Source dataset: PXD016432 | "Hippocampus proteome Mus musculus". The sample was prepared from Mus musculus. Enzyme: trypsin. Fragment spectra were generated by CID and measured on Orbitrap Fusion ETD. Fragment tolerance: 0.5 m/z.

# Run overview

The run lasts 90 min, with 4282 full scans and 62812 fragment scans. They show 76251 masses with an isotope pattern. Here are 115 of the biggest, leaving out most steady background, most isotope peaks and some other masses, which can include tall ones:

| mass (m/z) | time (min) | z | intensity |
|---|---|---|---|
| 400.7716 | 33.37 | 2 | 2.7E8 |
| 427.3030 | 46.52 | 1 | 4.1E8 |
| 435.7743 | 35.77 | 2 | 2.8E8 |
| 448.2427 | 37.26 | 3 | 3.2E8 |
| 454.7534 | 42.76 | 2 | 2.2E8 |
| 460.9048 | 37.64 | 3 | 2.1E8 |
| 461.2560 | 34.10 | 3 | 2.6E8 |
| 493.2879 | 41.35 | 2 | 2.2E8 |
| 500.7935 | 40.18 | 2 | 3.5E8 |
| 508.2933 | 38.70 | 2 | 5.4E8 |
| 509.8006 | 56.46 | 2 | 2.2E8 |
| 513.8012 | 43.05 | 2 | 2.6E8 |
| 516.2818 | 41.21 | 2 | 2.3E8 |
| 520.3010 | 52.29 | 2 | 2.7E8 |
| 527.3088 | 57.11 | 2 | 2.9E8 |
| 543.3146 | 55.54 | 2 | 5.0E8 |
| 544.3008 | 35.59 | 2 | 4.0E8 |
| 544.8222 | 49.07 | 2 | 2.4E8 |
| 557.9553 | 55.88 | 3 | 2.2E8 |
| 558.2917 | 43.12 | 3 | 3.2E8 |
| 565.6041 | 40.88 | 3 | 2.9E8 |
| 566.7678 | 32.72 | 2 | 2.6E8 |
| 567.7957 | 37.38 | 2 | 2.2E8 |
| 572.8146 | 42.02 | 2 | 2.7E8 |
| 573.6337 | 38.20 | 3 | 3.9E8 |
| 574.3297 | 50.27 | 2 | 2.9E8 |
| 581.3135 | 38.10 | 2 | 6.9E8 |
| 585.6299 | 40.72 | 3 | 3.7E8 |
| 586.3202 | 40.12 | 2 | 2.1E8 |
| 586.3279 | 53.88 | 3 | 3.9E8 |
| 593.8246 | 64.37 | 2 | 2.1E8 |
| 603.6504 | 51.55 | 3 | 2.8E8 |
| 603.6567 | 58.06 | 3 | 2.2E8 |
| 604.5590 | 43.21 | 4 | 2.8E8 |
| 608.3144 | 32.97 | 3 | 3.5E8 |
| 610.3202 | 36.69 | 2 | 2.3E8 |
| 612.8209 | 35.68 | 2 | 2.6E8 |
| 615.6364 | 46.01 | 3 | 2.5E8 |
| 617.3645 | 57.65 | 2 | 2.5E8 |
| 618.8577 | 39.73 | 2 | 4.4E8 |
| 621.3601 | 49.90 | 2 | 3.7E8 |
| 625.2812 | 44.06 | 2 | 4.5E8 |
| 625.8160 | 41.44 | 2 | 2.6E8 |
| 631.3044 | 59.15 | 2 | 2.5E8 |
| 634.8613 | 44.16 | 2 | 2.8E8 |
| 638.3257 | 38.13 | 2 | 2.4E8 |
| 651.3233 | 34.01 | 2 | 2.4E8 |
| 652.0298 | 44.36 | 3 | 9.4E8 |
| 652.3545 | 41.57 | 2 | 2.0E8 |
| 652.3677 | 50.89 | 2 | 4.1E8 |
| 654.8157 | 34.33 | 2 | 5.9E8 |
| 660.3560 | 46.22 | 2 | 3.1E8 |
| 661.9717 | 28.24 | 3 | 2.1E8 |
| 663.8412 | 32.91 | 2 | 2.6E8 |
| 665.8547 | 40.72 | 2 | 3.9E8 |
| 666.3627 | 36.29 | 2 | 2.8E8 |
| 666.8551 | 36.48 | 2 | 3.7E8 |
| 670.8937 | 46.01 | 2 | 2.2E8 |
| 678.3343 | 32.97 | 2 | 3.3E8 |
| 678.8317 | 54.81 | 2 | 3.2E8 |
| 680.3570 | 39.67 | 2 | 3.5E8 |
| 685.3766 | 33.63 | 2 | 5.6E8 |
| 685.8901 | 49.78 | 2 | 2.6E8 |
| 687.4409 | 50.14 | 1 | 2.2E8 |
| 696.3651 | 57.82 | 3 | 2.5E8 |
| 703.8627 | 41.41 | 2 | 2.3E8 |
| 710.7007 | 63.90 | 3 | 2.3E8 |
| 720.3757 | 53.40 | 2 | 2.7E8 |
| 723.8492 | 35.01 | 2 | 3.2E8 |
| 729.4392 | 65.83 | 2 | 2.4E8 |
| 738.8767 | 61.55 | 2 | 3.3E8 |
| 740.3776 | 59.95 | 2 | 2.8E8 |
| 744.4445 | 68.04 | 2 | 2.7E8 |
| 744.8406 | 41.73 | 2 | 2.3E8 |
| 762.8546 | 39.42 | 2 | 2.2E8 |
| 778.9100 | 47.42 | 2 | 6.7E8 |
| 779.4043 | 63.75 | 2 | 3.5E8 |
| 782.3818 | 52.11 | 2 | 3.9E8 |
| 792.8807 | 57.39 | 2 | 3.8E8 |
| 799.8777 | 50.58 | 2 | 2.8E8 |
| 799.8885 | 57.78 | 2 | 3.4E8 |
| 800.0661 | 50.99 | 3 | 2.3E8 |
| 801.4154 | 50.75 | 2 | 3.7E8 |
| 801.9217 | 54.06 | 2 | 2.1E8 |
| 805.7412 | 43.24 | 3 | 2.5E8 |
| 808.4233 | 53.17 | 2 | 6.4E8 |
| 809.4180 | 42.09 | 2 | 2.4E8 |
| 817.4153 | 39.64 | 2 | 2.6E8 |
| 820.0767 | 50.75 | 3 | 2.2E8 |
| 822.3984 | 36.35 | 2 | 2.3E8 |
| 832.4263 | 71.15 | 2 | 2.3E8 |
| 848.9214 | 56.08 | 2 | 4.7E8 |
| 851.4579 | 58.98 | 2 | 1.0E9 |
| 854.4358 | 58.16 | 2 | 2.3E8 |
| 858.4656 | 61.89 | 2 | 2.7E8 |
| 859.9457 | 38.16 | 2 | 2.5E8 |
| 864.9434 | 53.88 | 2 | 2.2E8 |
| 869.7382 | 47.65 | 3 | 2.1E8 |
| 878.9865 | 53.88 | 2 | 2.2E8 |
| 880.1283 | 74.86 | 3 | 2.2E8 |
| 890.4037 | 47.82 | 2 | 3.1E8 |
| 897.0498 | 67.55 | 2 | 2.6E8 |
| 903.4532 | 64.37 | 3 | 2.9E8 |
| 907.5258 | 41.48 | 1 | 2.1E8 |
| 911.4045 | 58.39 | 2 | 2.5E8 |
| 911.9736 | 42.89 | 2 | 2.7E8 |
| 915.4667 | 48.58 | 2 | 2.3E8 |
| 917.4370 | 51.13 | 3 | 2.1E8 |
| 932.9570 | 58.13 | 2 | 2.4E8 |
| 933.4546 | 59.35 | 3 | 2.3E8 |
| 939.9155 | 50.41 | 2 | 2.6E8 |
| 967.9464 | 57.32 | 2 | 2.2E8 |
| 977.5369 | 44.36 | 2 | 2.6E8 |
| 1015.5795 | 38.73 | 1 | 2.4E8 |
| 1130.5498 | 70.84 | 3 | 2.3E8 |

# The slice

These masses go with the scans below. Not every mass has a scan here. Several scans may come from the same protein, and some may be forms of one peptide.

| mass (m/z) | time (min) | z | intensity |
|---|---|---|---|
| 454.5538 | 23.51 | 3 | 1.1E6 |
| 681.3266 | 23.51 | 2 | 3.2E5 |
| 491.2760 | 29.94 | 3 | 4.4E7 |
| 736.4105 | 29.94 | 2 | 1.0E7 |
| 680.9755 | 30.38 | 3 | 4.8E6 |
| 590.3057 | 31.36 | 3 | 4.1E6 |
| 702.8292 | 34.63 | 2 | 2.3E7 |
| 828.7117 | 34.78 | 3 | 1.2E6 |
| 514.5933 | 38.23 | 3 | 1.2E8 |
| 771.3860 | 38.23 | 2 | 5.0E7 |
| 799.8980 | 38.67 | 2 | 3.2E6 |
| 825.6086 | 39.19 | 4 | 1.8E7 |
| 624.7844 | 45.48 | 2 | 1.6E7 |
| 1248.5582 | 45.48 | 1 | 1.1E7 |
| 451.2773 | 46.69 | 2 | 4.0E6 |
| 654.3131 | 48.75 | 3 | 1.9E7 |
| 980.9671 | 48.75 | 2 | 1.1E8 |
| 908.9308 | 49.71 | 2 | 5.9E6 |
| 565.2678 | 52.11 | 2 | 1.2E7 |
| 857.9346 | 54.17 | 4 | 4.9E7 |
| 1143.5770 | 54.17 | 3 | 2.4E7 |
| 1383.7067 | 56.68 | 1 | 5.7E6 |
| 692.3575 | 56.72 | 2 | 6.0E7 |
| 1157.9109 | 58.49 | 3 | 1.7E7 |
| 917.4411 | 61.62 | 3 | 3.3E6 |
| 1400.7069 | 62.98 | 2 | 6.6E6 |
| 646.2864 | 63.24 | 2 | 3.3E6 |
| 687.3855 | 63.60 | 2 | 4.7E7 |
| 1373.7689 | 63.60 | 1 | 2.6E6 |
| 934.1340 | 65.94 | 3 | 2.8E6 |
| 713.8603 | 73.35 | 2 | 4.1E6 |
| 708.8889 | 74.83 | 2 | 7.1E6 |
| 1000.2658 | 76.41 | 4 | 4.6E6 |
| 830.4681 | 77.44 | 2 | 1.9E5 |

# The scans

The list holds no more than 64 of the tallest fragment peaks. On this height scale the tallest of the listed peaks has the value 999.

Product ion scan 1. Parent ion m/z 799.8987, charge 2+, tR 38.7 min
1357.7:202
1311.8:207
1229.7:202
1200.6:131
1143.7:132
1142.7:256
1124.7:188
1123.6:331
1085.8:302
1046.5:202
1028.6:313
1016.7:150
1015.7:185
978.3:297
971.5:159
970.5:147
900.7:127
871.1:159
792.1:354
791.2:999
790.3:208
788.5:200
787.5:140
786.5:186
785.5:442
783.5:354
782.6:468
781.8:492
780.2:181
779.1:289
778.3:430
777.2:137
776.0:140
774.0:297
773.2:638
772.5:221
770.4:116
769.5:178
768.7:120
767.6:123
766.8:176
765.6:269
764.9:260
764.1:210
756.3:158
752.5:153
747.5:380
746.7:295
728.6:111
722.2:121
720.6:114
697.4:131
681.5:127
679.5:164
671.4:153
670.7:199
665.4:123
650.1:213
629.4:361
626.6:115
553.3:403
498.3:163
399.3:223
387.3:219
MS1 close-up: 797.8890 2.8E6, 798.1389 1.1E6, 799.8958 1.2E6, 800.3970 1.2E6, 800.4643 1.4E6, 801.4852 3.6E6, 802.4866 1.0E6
Matched peaks: y3 = 399.3, y4 = 498.3, b5-H2O = 553.3, y5 = 629.4, y12 2+ = 679.5, y6 = 728.6, y7 = 785.5, y7 13C = 786.5, parent-H2O 2+ = 791.2, b9 = 970.5, y8 = 971.5, y9 = 1028.6, y10 = 1142.7, y10 13C = 1143.7, b11 = 1200.6, y11 = 1229.7, y12 = 1357.7
Candidates, best first:
* (cam)-LAQSNGWGVMVSHR	favoured
Source protein: Alpha-enolase (Eno1, P17182) (or a close relative), if the peptide is right

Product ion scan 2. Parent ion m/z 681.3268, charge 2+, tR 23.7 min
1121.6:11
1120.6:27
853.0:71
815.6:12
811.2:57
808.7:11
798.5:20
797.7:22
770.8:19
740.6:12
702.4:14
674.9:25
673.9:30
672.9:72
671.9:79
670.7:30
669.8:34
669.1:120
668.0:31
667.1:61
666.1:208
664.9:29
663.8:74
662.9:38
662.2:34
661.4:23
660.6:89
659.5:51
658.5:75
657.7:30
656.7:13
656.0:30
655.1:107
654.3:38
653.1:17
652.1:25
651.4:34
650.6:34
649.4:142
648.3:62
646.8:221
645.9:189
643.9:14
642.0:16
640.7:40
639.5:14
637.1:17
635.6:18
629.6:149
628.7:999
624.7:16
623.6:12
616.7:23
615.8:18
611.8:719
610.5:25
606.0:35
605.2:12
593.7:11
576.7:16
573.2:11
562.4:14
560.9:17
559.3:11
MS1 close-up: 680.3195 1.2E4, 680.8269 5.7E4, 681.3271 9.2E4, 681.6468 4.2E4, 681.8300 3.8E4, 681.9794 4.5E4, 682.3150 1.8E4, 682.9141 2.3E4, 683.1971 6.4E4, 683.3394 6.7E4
Matched peaks: y10 = 1120.6, y10 13C = 1121.6
Candidates, best first:
* LQAGEETASHYR	probable
Source protein: Neurochondrin (Ncdn, Q9Z0E0)

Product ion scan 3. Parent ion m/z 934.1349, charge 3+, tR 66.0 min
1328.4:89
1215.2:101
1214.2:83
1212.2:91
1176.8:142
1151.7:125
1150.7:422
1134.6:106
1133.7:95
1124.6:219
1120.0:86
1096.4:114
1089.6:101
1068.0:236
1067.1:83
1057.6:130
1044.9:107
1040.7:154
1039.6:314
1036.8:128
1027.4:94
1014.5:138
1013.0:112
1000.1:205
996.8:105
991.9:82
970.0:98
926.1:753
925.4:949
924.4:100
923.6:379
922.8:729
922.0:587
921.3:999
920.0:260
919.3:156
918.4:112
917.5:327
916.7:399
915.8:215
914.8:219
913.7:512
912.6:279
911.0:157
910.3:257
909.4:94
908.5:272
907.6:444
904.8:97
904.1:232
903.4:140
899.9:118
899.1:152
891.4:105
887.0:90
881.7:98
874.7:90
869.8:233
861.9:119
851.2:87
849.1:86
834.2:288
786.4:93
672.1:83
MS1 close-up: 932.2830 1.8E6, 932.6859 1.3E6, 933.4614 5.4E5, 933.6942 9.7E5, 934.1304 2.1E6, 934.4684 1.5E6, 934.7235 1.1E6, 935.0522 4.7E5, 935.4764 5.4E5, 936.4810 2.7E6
Matched peaks: none made
Candidates, best first: unidentified

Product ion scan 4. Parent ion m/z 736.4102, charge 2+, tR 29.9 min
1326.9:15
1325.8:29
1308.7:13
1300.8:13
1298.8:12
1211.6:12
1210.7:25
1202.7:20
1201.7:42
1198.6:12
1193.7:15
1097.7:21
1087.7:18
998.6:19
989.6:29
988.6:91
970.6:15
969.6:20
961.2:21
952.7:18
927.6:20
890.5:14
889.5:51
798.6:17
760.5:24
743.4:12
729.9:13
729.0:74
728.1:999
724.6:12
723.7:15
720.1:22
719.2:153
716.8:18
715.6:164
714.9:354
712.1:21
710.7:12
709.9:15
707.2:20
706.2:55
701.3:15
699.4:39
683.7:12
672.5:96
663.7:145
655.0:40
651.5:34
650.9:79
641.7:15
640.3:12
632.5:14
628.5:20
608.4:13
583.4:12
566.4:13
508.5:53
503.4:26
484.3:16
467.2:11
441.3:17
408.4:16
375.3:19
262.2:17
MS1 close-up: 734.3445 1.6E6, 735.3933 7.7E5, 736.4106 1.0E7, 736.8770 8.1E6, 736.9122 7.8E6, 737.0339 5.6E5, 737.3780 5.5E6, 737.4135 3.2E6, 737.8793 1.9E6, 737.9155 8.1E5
Matched peaks: y4 = 503.4, y11 2+ = 650.9, b11 2+ = 663.7, y6 = 760.5, y7 = 889.5, y7 13C = 890.5, y8 = 988.6, y8 13C = 989.6, b9 = 1097.7, y10 = 1201.7, y10 13C = 1202.7, b10 = 1210.7, b10 13C = 1211.6, b11 = 1325.8, b11 13C = 1326.9
Candidates, best first:
* (carb)-KVNVVEQEKIDK	probable
Source protein: Alpha-enolase (Eno1, P17182)

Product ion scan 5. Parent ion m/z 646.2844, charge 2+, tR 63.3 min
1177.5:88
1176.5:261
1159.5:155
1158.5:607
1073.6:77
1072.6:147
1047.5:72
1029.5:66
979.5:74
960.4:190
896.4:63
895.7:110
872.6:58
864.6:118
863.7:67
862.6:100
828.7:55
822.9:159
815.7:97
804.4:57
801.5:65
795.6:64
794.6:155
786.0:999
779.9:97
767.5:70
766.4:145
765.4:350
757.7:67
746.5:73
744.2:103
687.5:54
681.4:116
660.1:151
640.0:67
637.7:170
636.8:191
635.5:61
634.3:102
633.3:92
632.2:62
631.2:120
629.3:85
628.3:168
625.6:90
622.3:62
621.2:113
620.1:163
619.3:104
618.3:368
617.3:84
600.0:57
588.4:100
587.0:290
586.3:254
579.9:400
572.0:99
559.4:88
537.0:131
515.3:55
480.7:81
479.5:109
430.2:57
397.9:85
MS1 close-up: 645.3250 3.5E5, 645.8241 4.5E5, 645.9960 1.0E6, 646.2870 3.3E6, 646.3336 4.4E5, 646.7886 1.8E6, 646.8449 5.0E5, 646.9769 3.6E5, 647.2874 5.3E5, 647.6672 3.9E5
Matched peaks: b4 = 430.2, b5 = 559.4, b6 = 687.5, y7 = 862.6, y7 13C = 863.7, b8 = 960.4, b9 = 1047.5, b10-H2O = 1158.5, b10 = 1176.5, b10 13C = 1177.5
Candidates, best first:
* (carb)-MAALEQC(cam)LSEP	probable
Source protein: Neurochondrin (Ncdn, Q9Z0E0)

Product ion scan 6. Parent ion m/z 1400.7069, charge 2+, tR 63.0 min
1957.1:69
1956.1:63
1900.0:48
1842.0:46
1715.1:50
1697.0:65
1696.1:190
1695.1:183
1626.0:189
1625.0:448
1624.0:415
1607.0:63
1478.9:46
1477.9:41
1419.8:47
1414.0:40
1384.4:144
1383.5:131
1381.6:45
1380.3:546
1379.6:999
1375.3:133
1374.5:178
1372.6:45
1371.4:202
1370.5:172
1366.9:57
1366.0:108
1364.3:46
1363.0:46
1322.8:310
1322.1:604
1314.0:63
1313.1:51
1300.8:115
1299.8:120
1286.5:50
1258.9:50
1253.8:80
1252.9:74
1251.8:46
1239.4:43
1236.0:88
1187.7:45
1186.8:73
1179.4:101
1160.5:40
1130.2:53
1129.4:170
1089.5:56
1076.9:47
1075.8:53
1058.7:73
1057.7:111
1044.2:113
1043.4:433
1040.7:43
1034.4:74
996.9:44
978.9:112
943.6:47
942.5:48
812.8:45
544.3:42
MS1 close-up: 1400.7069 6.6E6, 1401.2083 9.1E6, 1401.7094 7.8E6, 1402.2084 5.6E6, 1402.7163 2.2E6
Matched peaks: b5 = 544.3, y14 2+ = 812.8, b10-NH3 = 942.5, y18 2+ = 978.9, y9-NH3 = 1040.7, y19 2+ = 1043.4, y9 = 1057.7, y9 13C = 1058.7, b11-NH3 = 1089.5, y21 2+ = 1129.4, b12-NH3 = 1160.5, y10 = 1186.8, y10 13C = 1187.7, y23 2+ = 1236.0, y24 2+ = 1286.5, y11 = 1299.8, y11 13C = 1300.8, y25 2+ = 1322.1, b14-H2O = 1370.5, y14-NH3 = 1607.0, y14 = 1624.0, y14 13C = 1625.0, y15 = 1695.1, y15 13C = 1696.1, y16 = 1842.0, y18 = 1956.1, y18 13C = 1957.1
Candidates, best first:
* (carb)-DATNVGDEGGFAPNILENKEALELLK	favoured
Source protein: Alpha-enolase (Eno1, P17182), if the peptide is right

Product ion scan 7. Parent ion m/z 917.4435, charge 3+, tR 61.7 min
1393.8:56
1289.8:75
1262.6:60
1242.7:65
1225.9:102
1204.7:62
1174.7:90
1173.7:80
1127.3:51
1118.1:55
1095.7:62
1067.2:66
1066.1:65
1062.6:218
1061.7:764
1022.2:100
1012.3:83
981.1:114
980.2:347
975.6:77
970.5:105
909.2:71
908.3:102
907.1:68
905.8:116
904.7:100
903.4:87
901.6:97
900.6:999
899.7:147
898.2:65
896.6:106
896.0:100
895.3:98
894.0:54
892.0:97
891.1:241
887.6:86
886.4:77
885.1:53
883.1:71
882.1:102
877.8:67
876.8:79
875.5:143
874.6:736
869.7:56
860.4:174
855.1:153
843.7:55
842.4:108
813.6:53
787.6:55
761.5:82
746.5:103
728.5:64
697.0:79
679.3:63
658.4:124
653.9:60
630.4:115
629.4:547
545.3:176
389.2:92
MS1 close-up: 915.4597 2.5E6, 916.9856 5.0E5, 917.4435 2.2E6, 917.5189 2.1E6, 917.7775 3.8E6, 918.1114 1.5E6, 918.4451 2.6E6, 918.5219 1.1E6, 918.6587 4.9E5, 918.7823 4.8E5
Matched peaks: y5 = 629.4, y6 = 728.5, y12 2+ = 746.5, y7 = 842.4, b14-H2O 2+ = 882.1, b14 2+ = 891.1, b7-H2O = 900.6, b7-H2O 13C = 901.6, y8 = 970.5, b16 2+ = 1012.3, y17 2+ = 1022.2, b17 2+ = 1061.7, y18 2+ = 1095.7, y20 2+ = 1225.9, b10-NH3 = 1242.7, y21 2+ = 1289.8
Candidates, best first:
* (carb)-EKPYFPIPEDC(cam)TFIQNVPLEDR	outside chance
Source protein: Heterogeneous nuclear ribonucleoprotein U (Hnrnpu, Q8VEK3), if the peptide is right

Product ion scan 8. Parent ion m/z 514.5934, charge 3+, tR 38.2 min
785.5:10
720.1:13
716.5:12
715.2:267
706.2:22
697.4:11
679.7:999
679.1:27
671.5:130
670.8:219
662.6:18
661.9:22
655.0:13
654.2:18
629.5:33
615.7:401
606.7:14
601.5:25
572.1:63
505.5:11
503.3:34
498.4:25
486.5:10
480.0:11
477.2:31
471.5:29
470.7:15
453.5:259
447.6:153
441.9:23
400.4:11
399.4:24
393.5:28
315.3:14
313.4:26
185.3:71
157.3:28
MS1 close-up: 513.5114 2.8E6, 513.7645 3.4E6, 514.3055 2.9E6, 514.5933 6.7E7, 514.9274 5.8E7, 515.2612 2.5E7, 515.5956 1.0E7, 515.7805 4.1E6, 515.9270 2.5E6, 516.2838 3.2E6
Matched peaks: b2 = 185.3, b3 = 313.4, y7 2+ = 393.5, y3 = 399.4, y12 3+ = 453.5, y4 = 498.4, y10 2+ = 572.1, y11 2+ = 615.7, y5 = 629.5, y12-H2O 2+ or y12-NH3 2+ = 670.8, y12 2+ = 679.7, y13-H2O 2+ = 706.2, y13 2+ = 715.2
Candidates, best first:
* LAQSNGWGVMVSHR	secure
Source protein: Alpha-enolase (Eno1, P17182) (or a close relative)

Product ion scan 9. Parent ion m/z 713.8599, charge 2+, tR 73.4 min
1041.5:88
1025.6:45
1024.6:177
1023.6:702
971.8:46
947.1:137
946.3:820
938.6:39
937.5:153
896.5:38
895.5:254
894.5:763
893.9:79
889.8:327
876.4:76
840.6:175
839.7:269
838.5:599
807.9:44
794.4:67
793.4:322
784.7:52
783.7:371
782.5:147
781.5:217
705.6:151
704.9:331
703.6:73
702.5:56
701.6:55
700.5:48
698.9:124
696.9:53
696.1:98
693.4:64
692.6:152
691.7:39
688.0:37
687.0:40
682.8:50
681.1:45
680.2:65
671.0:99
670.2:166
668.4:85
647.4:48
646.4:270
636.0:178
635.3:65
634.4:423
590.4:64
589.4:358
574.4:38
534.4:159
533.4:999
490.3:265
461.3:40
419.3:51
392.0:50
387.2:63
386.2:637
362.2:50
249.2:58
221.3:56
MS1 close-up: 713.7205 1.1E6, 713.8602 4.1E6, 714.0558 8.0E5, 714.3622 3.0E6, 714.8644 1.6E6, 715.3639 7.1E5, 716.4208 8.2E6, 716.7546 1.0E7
Matched peaks: y3 = 386.2, y3 13C = 387.2, b3 = 419.3, b4 = 490.3, y4 = 533.4, y4 13C = 534.4, b5 = 589.4, b5 13C = 590.4, y5 = 634.4, y5 13C = 635.3, y11 2+ = 636.0, b6 = 646.4, b6 13C = 647.4, parent-H2O 2+ = 704.9, y6 = 781.5, b7 = 793.4, b7 13C = 794.4, y7 = 838.5, y7 13C = 839.7, b8 = 894.5, b8 13C = 895.5, y8 = 937.5, y8 13C = 938.6, b9-H2O = 1023.6, b9-H2O 13C = 1024.6, b9 = 1041.5
Candidates, best first:
* (carb)-IFDAVGFTFPNR	probable
Source protein: Neurochondrin (Ncdn, Q9Z0E0)

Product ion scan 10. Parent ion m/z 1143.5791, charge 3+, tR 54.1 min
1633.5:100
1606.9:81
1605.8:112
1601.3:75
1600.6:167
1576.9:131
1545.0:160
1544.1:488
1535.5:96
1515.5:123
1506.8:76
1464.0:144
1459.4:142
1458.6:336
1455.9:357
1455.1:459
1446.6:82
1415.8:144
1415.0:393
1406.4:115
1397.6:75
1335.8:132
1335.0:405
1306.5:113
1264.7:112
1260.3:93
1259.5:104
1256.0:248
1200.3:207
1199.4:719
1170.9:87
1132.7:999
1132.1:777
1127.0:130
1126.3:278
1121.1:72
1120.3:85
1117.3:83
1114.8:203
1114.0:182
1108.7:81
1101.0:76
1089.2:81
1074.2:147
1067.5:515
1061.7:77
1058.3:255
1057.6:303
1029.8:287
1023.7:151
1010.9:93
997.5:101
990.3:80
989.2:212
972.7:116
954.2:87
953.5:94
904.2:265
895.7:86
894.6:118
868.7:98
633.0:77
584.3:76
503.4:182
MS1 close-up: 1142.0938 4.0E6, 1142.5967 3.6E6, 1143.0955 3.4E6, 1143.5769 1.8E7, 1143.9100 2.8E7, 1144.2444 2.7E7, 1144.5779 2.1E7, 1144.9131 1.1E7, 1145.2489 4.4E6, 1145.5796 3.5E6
Matched peaks: y5 = 503.4, b6-NH3 = 584.3, y11 2+ = 633.0, y15 2+ = 868.7, y8 = 894.6, y8 13C = 895.7, y16 2+ = 904.2, y17 2+ = 953.5, y27 3+ = 972.7, y18 2+ = 989.2, y28 3+ = 1010.9, y9 or y29-H2O 3+ = 1023.7, y29 3+ = 1029.8, y19 2+ = 1057.6, y30 3+ = 1067.5, b21-H2O 2+ = 1074.2, y31 3+ = 1101.0, y20 2+ = 1114.0, y21 2+ = 1170.9, y22 2+ = 1199.4, y23 2+ = 1256.0, y11 = 1264.7, y24 2+ = 1306.5, y25 2+ = 1335.0, b26 2+ = 1406.4, y26 2+ = 1415.0, y27 2+ = 1458.6, b27 2+ = 1464.0, y28 2+ = 1515.5, y29 2+ = 1544.1, y30 2+ = 1600.6
Candidates, best first:
* QTIGNSC(cam)GTIGLIHAVANNQDKLEFEDGSVLK	secure
Source protein: Ubiquitin carboxyl-terminal hydrolase isozyme L1 (Uchl1, Q9R0P9)

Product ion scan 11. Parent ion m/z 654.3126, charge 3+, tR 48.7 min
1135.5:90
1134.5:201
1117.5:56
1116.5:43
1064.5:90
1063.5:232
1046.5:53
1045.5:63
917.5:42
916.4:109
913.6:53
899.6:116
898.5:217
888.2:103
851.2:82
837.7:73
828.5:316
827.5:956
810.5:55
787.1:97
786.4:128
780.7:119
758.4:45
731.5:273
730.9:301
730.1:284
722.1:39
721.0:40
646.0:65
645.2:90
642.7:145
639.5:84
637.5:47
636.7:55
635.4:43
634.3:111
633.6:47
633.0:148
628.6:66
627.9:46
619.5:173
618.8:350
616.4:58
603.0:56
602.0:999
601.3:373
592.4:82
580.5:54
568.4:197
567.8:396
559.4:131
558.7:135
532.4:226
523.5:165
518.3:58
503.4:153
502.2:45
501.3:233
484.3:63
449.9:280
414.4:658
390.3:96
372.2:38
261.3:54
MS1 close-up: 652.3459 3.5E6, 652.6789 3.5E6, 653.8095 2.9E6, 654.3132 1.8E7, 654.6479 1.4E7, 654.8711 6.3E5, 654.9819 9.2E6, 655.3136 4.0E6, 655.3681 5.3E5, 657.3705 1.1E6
Matched peaks: y2 = 261.3, y3-H2O = 372.2, y3 = 390.3, y7 2+ = 414.4, y8 2+ or b10-H2O 2+ = 449.9, b5-NH3 = 484.3, b5 = 501.3, b5 13C = 502.2, y4 = 503.4, y9 2+ = 523.5, b11 2+ = 532.4, b12 2+ = 567.8, y11 2+ = 580.5, y12 2+ = 645.2, b15-H2O 2+ = 721.0, b15 2+ = 730.1, y14 2+ = 730.9, y15 2+ = 780.7, b16 2+ = 786.4, y7-NH3 = 810.5, y7 = 827.5, y7 13C = 828.5, y16 2+ = 837.7, b17 2+ = 851.2, y17 2+ = 888.2, y8 = 898.5, y8 13C = 899.6, b10 = 916.4, b10 13C = 917.5, b11 = 1063.5, b11 13C = 1064.5, b12-H2O = 1116.5, b12-NH3 = 1117.5, b12 = 1134.5, b12 13C = 1135.5
Candidates, best first:
* DATNVGDEGGFAPNILENK	secure
Source protein: Alpha-enolase (Eno1, P17182)

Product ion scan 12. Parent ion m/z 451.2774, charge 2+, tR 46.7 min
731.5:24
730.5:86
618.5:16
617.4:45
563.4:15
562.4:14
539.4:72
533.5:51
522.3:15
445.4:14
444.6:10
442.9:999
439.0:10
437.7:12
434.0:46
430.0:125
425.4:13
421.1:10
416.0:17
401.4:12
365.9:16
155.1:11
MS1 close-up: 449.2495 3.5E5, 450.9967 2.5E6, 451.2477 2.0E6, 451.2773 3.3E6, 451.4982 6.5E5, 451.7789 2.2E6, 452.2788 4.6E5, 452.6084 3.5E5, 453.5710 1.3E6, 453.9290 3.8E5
Matched peaks: none made
Candidates, best first: no peptide assigned

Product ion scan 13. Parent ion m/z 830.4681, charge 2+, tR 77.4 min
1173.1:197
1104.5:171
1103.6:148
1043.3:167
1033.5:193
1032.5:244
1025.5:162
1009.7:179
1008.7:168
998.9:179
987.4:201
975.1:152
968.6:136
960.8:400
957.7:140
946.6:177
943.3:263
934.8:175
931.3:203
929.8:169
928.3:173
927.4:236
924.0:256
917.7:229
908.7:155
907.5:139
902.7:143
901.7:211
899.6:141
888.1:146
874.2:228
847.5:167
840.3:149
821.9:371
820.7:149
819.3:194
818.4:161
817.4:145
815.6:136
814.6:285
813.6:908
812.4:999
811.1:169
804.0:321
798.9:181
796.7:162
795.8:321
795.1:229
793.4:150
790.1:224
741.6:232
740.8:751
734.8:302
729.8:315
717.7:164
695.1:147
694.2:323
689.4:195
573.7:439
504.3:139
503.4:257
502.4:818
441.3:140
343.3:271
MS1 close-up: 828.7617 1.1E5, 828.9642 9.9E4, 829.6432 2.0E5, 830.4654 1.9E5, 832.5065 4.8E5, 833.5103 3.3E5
Matched peaks: none made
Candidates, best first: not identified

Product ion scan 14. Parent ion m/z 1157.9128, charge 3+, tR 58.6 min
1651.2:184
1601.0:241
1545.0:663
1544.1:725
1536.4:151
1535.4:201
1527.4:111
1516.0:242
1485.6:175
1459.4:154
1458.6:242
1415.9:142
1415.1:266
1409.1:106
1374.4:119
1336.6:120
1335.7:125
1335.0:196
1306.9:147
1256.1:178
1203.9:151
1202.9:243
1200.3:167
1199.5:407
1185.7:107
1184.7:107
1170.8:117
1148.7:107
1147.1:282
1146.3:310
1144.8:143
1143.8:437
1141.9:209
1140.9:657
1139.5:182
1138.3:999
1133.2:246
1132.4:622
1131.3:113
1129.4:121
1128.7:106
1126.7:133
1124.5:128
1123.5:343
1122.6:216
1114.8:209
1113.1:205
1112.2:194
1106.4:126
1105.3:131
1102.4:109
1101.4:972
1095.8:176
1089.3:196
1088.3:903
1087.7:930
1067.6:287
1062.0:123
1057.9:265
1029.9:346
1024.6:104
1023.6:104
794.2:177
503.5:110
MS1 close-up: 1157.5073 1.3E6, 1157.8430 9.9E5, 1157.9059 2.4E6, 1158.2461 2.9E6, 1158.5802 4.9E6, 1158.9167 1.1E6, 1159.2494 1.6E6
Matched peaks: y5 = 503.5, y29 3+ = 1029.9, y19 2+ = 1057.9, b21-H2O 2+ = 1095.8, y31 3+ = 1101.4, b11 = 1132.4, y21 2+ = 1170.8, y22 2+ = 1199.5, y23 2+ = 1256.1, y25 2+ = 1335.0, y26 2+ = 1415.1, y27 2+ = 1458.6, b27 2+ = 1485.6, y29 2+ = 1544.1, y31 2+ = 1651.2
Candidates, best first:
* (carb)-QTIGNSC(cam)GTIGLIHAVANNQDKLEFEDGSVLK	uncertain
Source protein: Ubiquitin carboxyl-terminal hydrolase isozyme L1 (Uchl1, Q9R0P9), if the peptide is right

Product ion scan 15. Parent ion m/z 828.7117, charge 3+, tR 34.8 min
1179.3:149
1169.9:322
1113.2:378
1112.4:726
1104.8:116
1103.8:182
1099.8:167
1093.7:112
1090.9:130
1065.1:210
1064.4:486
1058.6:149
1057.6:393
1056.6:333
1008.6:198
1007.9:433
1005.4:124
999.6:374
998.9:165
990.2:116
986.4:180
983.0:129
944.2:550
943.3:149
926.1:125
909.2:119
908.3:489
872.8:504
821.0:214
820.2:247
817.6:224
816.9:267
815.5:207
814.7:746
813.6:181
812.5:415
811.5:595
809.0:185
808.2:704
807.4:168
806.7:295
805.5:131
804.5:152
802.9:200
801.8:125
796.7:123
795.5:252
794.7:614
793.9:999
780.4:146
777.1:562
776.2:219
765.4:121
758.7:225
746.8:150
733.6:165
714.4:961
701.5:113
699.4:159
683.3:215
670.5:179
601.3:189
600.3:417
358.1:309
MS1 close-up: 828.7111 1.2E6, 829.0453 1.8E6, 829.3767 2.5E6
Matched peaks: b3 = 358.1, b6 or b18 3+ = 670.5, y20 3+ = 733.6, y13 2+ = 746.8, y15 2+ = 872.8, y16 2+ = 908.3, b18 2+ = 1005.4, y18 2+ = 1007.9, y19 2+ = 1064.4, y20 2+ = 1099.8, b20 2+ = 1112.4, b21 2+ = 1169.9
Candidates, best first:
* (carb)-NEAIQAAHDSVAQEGQC(cam)RVDDK	favoured
Source protein: Ubiquitin carboxyl-terminal hydrolase isozyme L1 (Uchl1, Q9R0P9), if the peptide is right

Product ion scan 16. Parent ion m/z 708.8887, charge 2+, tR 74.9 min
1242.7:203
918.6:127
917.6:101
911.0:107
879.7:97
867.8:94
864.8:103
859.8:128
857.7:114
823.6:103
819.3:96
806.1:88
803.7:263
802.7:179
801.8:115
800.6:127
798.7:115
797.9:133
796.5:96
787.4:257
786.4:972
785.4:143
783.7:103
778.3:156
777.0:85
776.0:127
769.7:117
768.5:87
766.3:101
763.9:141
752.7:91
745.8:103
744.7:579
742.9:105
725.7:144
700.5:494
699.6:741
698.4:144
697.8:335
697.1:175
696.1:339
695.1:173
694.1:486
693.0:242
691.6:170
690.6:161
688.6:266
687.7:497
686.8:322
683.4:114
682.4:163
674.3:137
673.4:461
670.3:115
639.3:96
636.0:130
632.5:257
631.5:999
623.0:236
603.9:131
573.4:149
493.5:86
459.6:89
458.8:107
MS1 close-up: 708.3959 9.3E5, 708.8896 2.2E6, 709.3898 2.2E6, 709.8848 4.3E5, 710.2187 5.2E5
Matched peaks: y8 2+ = 493.5, y9 2+ = 573.4, y10 2+ = 623.0, y5 = 631.5, y5 13C = 632.5, b5 = 673.4, b5 13C = 674.3, parent-H2O 2+ = 699.6, y6 = 744.7, y6 13C = 745.8, b6-H2O = 768.5, b6 = 786.4, b6 13C = 787.4, y7 = 857.7, b10 = 1242.7
Candidates, best first:
* (carb)-EVC(cam)QLLPFLVR	probable
Source protein: Neurochondrin (Ncdn, Q9Z0E0)

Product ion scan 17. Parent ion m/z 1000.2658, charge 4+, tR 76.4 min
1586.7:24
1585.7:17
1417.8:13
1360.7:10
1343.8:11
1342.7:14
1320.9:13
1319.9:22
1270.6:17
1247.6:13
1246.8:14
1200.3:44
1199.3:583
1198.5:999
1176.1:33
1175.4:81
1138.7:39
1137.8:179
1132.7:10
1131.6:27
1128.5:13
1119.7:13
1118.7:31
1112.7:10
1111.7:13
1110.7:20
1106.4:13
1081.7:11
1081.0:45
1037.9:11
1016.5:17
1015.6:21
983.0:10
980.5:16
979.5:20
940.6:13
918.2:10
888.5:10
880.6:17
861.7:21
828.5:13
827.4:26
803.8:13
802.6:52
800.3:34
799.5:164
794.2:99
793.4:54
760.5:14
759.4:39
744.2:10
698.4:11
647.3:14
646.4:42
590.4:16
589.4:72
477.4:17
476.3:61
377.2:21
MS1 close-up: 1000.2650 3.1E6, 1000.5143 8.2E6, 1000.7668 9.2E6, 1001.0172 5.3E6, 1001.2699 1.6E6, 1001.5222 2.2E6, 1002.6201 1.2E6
Matched peaks: b3 = 377.2, b4 = 476.3, b4 13C = 477.4, b5 = 589.4, b5 13C = 590.4, b6 = 646.4, b6 13C = 647.3, b7 = 759.4, b7 13C = 760.5, y21 3+ = 799.5, b15 2+ = 802.6, y32 3+ = 1175.4, y21 2+ = 1198.5, y24 2+ = 1319.9, b15-NH3 = 1586.7
Candidates, best first:
* (carb)-FADVLGLEEETLGSVPSPAC(cam)ALLLLFPLTAQHENFR	uncertain
Source protein: Ubiquitin carboxyl-terminal hydrolase isozyme L1 (Uchl1, Q9R0P9), if the peptide is right

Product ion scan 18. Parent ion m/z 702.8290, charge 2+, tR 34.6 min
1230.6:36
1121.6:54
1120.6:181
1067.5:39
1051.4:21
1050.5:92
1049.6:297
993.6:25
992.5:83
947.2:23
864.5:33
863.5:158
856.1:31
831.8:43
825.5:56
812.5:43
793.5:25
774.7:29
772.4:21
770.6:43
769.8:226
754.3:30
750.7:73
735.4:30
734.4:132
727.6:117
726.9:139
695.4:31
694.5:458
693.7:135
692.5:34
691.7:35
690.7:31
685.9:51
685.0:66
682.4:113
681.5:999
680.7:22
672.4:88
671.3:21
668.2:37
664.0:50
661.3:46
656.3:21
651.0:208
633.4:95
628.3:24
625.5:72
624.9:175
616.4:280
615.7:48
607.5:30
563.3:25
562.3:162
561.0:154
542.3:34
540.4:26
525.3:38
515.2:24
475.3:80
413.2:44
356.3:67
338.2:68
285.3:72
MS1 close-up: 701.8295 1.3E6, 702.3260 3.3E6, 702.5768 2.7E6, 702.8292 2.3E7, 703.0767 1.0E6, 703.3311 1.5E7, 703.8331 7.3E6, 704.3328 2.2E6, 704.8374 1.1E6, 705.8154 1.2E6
Matched peaks: b2 = 285.3, b3 = 356.3, b4 = 413.2, y3 = 475.3, b5 = 542.3, y10 2+ = 561.0, y4 = 562.3, y4 13C = 563.3, y11 2+ = 624.9, y5 = 633.4, b6 = 671.3, parent-H2O 2+ = 693.7, y6 = 734.4, y6 13C = 735.4, b7-H2O = 754.3, b7 = 772.4, b8-H2O = 825.5, y7 = 863.5, y7 13C = 864.5, y8 = 992.5, y8 13C = 993.6, y9 = 1049.6, b10 = 1067.5, y10 = 1120.6, y10 13C = 1121.6
Candidates, best first:
* (carb)-LQAGEETASHYR	probable
Source protein: Neurochondrin (Ncdn, Q9Z0E0)

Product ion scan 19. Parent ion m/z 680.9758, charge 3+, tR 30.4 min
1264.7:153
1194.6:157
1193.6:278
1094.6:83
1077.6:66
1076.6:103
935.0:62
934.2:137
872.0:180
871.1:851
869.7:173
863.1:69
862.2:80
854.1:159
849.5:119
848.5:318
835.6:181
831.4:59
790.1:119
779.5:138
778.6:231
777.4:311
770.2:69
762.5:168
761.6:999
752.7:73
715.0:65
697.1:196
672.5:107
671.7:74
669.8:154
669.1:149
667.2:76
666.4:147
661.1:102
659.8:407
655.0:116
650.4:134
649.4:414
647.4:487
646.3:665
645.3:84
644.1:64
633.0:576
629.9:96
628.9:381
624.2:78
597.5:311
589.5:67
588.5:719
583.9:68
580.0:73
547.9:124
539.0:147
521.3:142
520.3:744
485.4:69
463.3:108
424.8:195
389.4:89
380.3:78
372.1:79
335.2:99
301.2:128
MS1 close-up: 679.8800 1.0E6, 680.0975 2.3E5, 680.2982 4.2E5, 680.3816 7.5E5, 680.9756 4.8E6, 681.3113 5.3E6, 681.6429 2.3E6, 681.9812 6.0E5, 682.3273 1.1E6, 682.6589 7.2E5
Matched peaks: b2 = 301.2, y2 = 335.2, b3 = 372.1, y6 2+ = 389.4, y7 2+ = 424.8, y3 = 463.3, b4 = 485.4, y4 = 520.3, y4 13C = 521.3, b10-H2O 2+ = 539.0, b10 2+ = 547.9, b11-H2O 2+ = 588.5, b11 2+ = 597.5, b12 2+ = 633.0, y11 2+ = 644.1, y5 = 649.4, y5 13C = 650.4, b6-H2O = 666.4, b13 2+ = 697.1, y13 2+ = 715.0, b14 2+ = 761.6, y6 = 777.4, b15 2+ = 790.1, y7-NH3 = 831.4, y15 2+ = 835.6, y7 = 848.5, y7 13C = 849.5, b16 2+ = 854.1, y16 2+ = 871.1, b17 2+ = 934.2, b10-H2O = 1076.6, b10-H2O 13C = 1077.6, b10 = 1094.6, b11 = 1193.6, b11 13C = 1194.6, b12 = 1264.7
Candidates, best first:
* (cam)-NEAIQAAHDSVAQEGQC(cam)R	favoured
* NE(cam)AIQAAHDSVAQEGQC(cam)R	outside chance
Source protein: Ubiquitin carboxyl-terminal hydrolase isozyme L1 (Uchl1, Q9R0P9)

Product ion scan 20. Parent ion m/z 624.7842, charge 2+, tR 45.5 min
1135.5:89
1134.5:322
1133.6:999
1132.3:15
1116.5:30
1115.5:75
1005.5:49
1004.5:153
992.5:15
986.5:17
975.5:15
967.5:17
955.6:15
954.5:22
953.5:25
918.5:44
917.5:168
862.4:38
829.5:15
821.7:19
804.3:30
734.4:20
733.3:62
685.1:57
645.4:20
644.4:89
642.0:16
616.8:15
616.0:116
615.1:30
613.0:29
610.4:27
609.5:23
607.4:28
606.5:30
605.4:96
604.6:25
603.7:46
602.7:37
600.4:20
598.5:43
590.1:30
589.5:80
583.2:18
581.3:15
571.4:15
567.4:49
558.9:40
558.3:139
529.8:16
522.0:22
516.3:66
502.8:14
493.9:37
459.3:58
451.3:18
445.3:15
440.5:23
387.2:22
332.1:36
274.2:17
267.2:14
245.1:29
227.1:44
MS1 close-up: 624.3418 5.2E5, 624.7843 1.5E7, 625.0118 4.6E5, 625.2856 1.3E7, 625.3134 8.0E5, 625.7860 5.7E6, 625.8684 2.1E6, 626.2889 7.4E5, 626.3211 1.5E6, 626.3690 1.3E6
Relative to scan 5, the neutral mass is about 43.00 Da lighter. Shared peaks include that scan's y7. Shifted by that mass: scan 5's b4 to 387.2, b5 to 516.3, b6 to 644.4, b8 to 917.5, b9 to 1004.5.
Matched peaks: y2 = 245.1, y3 = 332.1, b4 = 387.2, y4 = 445.3, b5 = 516.3, y5 = 605.4, y5 13C = 606.5, parent-H2O 2+ = 616.0, b6 = 644.4, b6 13C = 645.4, y6 = 733.3, y6 13C = 734.4, b7 = 804.3, y7 = 862.4, b8 = 917.5, b8 13C = 918.5, b9-H2O = 986.5, b9 = 1004.5, b9 13C = 1005.5, b10-H2O = 1115.5, b10 = 1133.6, b10 13C = 1134.5
Candidates, best first:
* MAALEQC(cam)LSEP	secure
Source protein: Neurochondrin (Ncdn, Q9Z0E0)

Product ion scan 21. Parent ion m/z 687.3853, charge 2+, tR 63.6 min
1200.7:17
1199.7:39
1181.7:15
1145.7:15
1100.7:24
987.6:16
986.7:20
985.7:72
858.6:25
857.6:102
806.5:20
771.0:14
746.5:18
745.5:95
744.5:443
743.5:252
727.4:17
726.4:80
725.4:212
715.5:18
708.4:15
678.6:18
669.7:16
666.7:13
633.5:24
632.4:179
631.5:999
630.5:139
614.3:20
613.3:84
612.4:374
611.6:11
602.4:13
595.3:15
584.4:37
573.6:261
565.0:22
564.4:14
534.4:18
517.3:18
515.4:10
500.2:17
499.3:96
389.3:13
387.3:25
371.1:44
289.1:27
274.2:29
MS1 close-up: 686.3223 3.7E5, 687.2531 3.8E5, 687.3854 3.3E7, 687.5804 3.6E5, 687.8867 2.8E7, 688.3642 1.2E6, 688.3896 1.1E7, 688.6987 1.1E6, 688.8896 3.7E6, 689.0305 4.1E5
Compared with scan 16, this peptide measures about 43.01 Da lighter. The peaks in common include scan 16's y5, y6, y7 and y9 2+. Shifted by that mass: that scan's b5 to 630.5, b6 to 743.5, b10 to 1199.7.
Matched peaks: y2 = 274.2, b3-H2O = 371.1, y3 = 387.3, b4-H2O = 499.3, y4 = 534.4, y9 2+ = 573.6, b5-H2O = 612.4, b5 = 630.5, y5 = 631.5, y5 13C = 632.4, b6-H2O = 725.4, b6 = 743.5, y6 = 744.5, y6 13C = 745.5, y7 = 857.6, y7 13C = 858.6, y8 = 985.7, y8 13C = 986.7, b9 = 1100.7, b10 = 1199.7, b10 13C = 1200.7
Candidates, best first:
* EVC(cam)QLLPFLVR	secure
Source protein: Neurochondrin (Ncdn, Q9Z0E0)

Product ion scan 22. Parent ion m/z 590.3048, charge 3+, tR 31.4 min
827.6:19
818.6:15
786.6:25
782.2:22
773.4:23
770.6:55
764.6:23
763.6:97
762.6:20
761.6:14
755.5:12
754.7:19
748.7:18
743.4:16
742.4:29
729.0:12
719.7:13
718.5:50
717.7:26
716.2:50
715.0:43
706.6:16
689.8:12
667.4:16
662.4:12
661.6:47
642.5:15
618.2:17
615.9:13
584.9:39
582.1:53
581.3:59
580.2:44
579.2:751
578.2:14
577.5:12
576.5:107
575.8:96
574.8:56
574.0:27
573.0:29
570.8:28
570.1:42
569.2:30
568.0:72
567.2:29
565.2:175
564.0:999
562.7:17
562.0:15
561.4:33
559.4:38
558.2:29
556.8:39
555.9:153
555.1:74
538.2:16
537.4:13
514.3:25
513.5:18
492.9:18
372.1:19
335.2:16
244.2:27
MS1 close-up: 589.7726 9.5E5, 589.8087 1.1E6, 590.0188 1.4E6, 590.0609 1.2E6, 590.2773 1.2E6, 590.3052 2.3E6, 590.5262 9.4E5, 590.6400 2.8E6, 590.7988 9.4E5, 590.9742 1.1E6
Matched peaks: y2 = 244.2, y10 2+ = 561.4, y7 = 742.4, y7 13C = 743.4, b13 2+ = 763.6, y14 2+ = 782.2
Candidates, best first:
* (carb)-YQLSIHKNPNASEPK	uncertain
Source protein: Sodium/potassium-transporting ATPase subunit alpha-1 (Atp1a1, Q8VDN2), if the peptide is right

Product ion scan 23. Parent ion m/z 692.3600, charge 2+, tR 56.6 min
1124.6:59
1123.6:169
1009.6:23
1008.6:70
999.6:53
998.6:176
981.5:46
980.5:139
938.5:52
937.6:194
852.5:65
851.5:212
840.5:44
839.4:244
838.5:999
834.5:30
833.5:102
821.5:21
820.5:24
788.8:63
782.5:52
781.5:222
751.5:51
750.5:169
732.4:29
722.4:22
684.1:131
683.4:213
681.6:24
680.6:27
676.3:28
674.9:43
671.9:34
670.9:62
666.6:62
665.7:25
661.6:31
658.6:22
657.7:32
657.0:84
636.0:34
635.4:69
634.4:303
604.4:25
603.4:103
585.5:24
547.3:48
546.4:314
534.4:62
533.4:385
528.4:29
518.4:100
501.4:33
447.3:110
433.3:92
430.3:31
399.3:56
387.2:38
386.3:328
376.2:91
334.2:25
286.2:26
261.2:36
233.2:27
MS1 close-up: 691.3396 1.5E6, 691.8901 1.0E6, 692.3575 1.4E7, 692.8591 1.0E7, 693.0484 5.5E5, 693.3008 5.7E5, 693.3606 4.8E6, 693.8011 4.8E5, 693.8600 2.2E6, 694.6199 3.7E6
Compared with scan 9, this peptide measures about 43.00 Da lighter. Shared peaks include that scan's y3, y4, y5, y6, y7, y8 and y11 2+. Moved by the same mass: that scan's b3 to 376.2, b4 to 447.3, b5 to 546.4, b6 to 603.4, b7 to 750.5.
Matched peaks: a2 = 233.2, b2 = 261.2, b3 = 376.2, y3 = 386.3, y3 13C = 387.2, b4 = 447.3, a5 = 518.4, b5-H2O = 528.4, y4 = 533.4, y4 13C = 534.4, b5 = 546.4, b5 13C = 547.3, b6 = 603.4, b6 13C = 604.4, y5 = 634.4, y5 13C = 635.4, y11 2+ = 636.0, parent-H2O 2+ = 683.4, a7 = 722.4, b7-H2O = 732.4, b7 = 750.5, b7 13C = 751.5, y6 = 781.5, y6 13C = 782.5, y7-H2O = 820.5, b8-H2O = 833.5, b8-H2O 13C = 834.5, y7 = 838.5, y7 13C = 839.4, b8 = 851.5, b8 13C = 852.5, y8 = 937.6, y8 13C = 938.5, b9-H2O = 980.5, b9-H2O 13C = 981.5, b9 = 998.6, b9 13C = 999.6, y9 = 1008.6, y9 13C = 1009.6, y10 = 1123.6, y10 13C = 1124.6
Candidates, best first:
* IFDAVGFTFPNR	secure
Source protein: Neurochondrin (Ncdn, Q9Z0E0)

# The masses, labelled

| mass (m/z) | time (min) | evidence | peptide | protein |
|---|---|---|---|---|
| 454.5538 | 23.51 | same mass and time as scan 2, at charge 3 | LQAGEETASHYR | Ncdn |
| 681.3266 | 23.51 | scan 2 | LQAGEETASHYR | Ncdn |
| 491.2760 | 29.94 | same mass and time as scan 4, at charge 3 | (carb)-KVNVVEQEKIDK | Eno1 |
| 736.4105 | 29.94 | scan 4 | (carb)-KVNVVEQEKIDK | Eno1 |
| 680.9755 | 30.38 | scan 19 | (cam)-NEAIQAAHDSVAQEGQC(cam)R (site uncertain) | Uchl1 |
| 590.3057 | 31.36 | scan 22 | (carb)-YQLSIHKNPNASEPK (only a guess) | Atp1a1, if the peptide is right |
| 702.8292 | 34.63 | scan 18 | (carb)-LQAGEETASHYR | Ncdn |
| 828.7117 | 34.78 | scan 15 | (carb)-NEAIQAAHDSVAQEGQC(cam)RVDDK (uncertain) | Uchl1, if the peptide is right |
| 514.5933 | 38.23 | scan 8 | LAQSNGWGVMVSHR | Eno1 (or a close relative) |
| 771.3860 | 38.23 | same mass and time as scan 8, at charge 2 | LAQSNGWGVMVSHR | Eno1 (or a close relative) |
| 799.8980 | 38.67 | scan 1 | (cam)-LAQSNGWGVMVSHR (uncertain) | Eno1 (or a close relative), if the peptide is right |
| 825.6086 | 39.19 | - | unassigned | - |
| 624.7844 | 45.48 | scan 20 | MAALEQC(cam)LSEP | Ncdn |
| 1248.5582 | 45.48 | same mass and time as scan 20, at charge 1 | MAALEQC(cam)LSEP | Ncdn |
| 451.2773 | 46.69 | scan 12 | unassigned | - |
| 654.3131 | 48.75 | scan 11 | DATNVGDEGGFAPNILENK | Eno1 |
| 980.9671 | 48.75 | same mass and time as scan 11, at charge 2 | DATNVGDEGGFAPNILENK | Eno1 |
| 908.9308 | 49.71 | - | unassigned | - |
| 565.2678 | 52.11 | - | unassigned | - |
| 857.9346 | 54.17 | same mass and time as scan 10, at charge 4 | QTIGNSC(cam)GTIGLIHAVANNQDKLEFEDGSVLK | Uchl1 |
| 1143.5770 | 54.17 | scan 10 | QTIGNSC(cam)GTIGLIHAVANNQDKLEFEDGSVLK | Uchl1 |
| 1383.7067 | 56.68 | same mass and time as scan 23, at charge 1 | IFDAVGFTFPNR | Ncdn |
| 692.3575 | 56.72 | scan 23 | IFDAVGFTFPNR | Ncdn |
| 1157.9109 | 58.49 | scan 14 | (carb)-QTIGNSC(cam)GTIGLIHAVANNQDKLEFEDGSVLK (only a guess) | Uchl1, if the peptide is right |
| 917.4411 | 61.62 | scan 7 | (carb)-EKPYFPIPEDC(cam)TFIQNVPLEDR (only a guess) | Hnrnpu, if the peptide is right |
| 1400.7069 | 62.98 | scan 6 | (carb)-DATNVGDEGGFAPNILENKEALELLK (uncertain) | Eno1, if the peptide is right |
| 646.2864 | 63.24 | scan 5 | (carb)-MAALEQC(cam)LSEP | Ncdn |
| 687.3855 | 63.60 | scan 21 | EVC(cam)QLLPFLVR | Ncdn |
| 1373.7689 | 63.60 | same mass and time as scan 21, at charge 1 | EVC(cam)QLLPFLVR | Ncdn |
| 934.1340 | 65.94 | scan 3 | unassigned | - |
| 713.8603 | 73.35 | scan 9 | (carb)-IFDAVGFTFPNR | Ncdn |
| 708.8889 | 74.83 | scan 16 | (carb)-EVC(cam)QLLPFLVR | Ncdn |
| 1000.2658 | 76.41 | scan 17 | (carb)-FADVLGLEEETLGSVPSPAC(cam)ALLLLFPLTAQHENFR (only a guess) | Uchl1, if the peptide is right |
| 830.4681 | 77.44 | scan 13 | unassigned | - |

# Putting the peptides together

- Scans 2, 5, 9, 16, 18, 20, 21 and 23: 4 peptides of Neurochondrin (Ncdn, Q9Z0E0). These scans cover residues 76-87, 413-423 and 707-729 of its 729 residues.
- Scans 4, 8 and 11: 3 peptides of Alpha-enolase (Eno1, P17182). These scans cover residues 81-92, 203-221 and 359-372 of its 434 residues. 1 of the peptides could also come from a close relative. Scans 1 and 6 may belong here too.
- Scans 10 and 19: 2 peptides of Ubiquitin carboxyl-terminal hydrolase isozyme L1 (Uchl1, Q9R0P9). These scans cover residues 84-115 and 136-153 of its 223 residues. Scans 14, 15 and 17 may belong here too.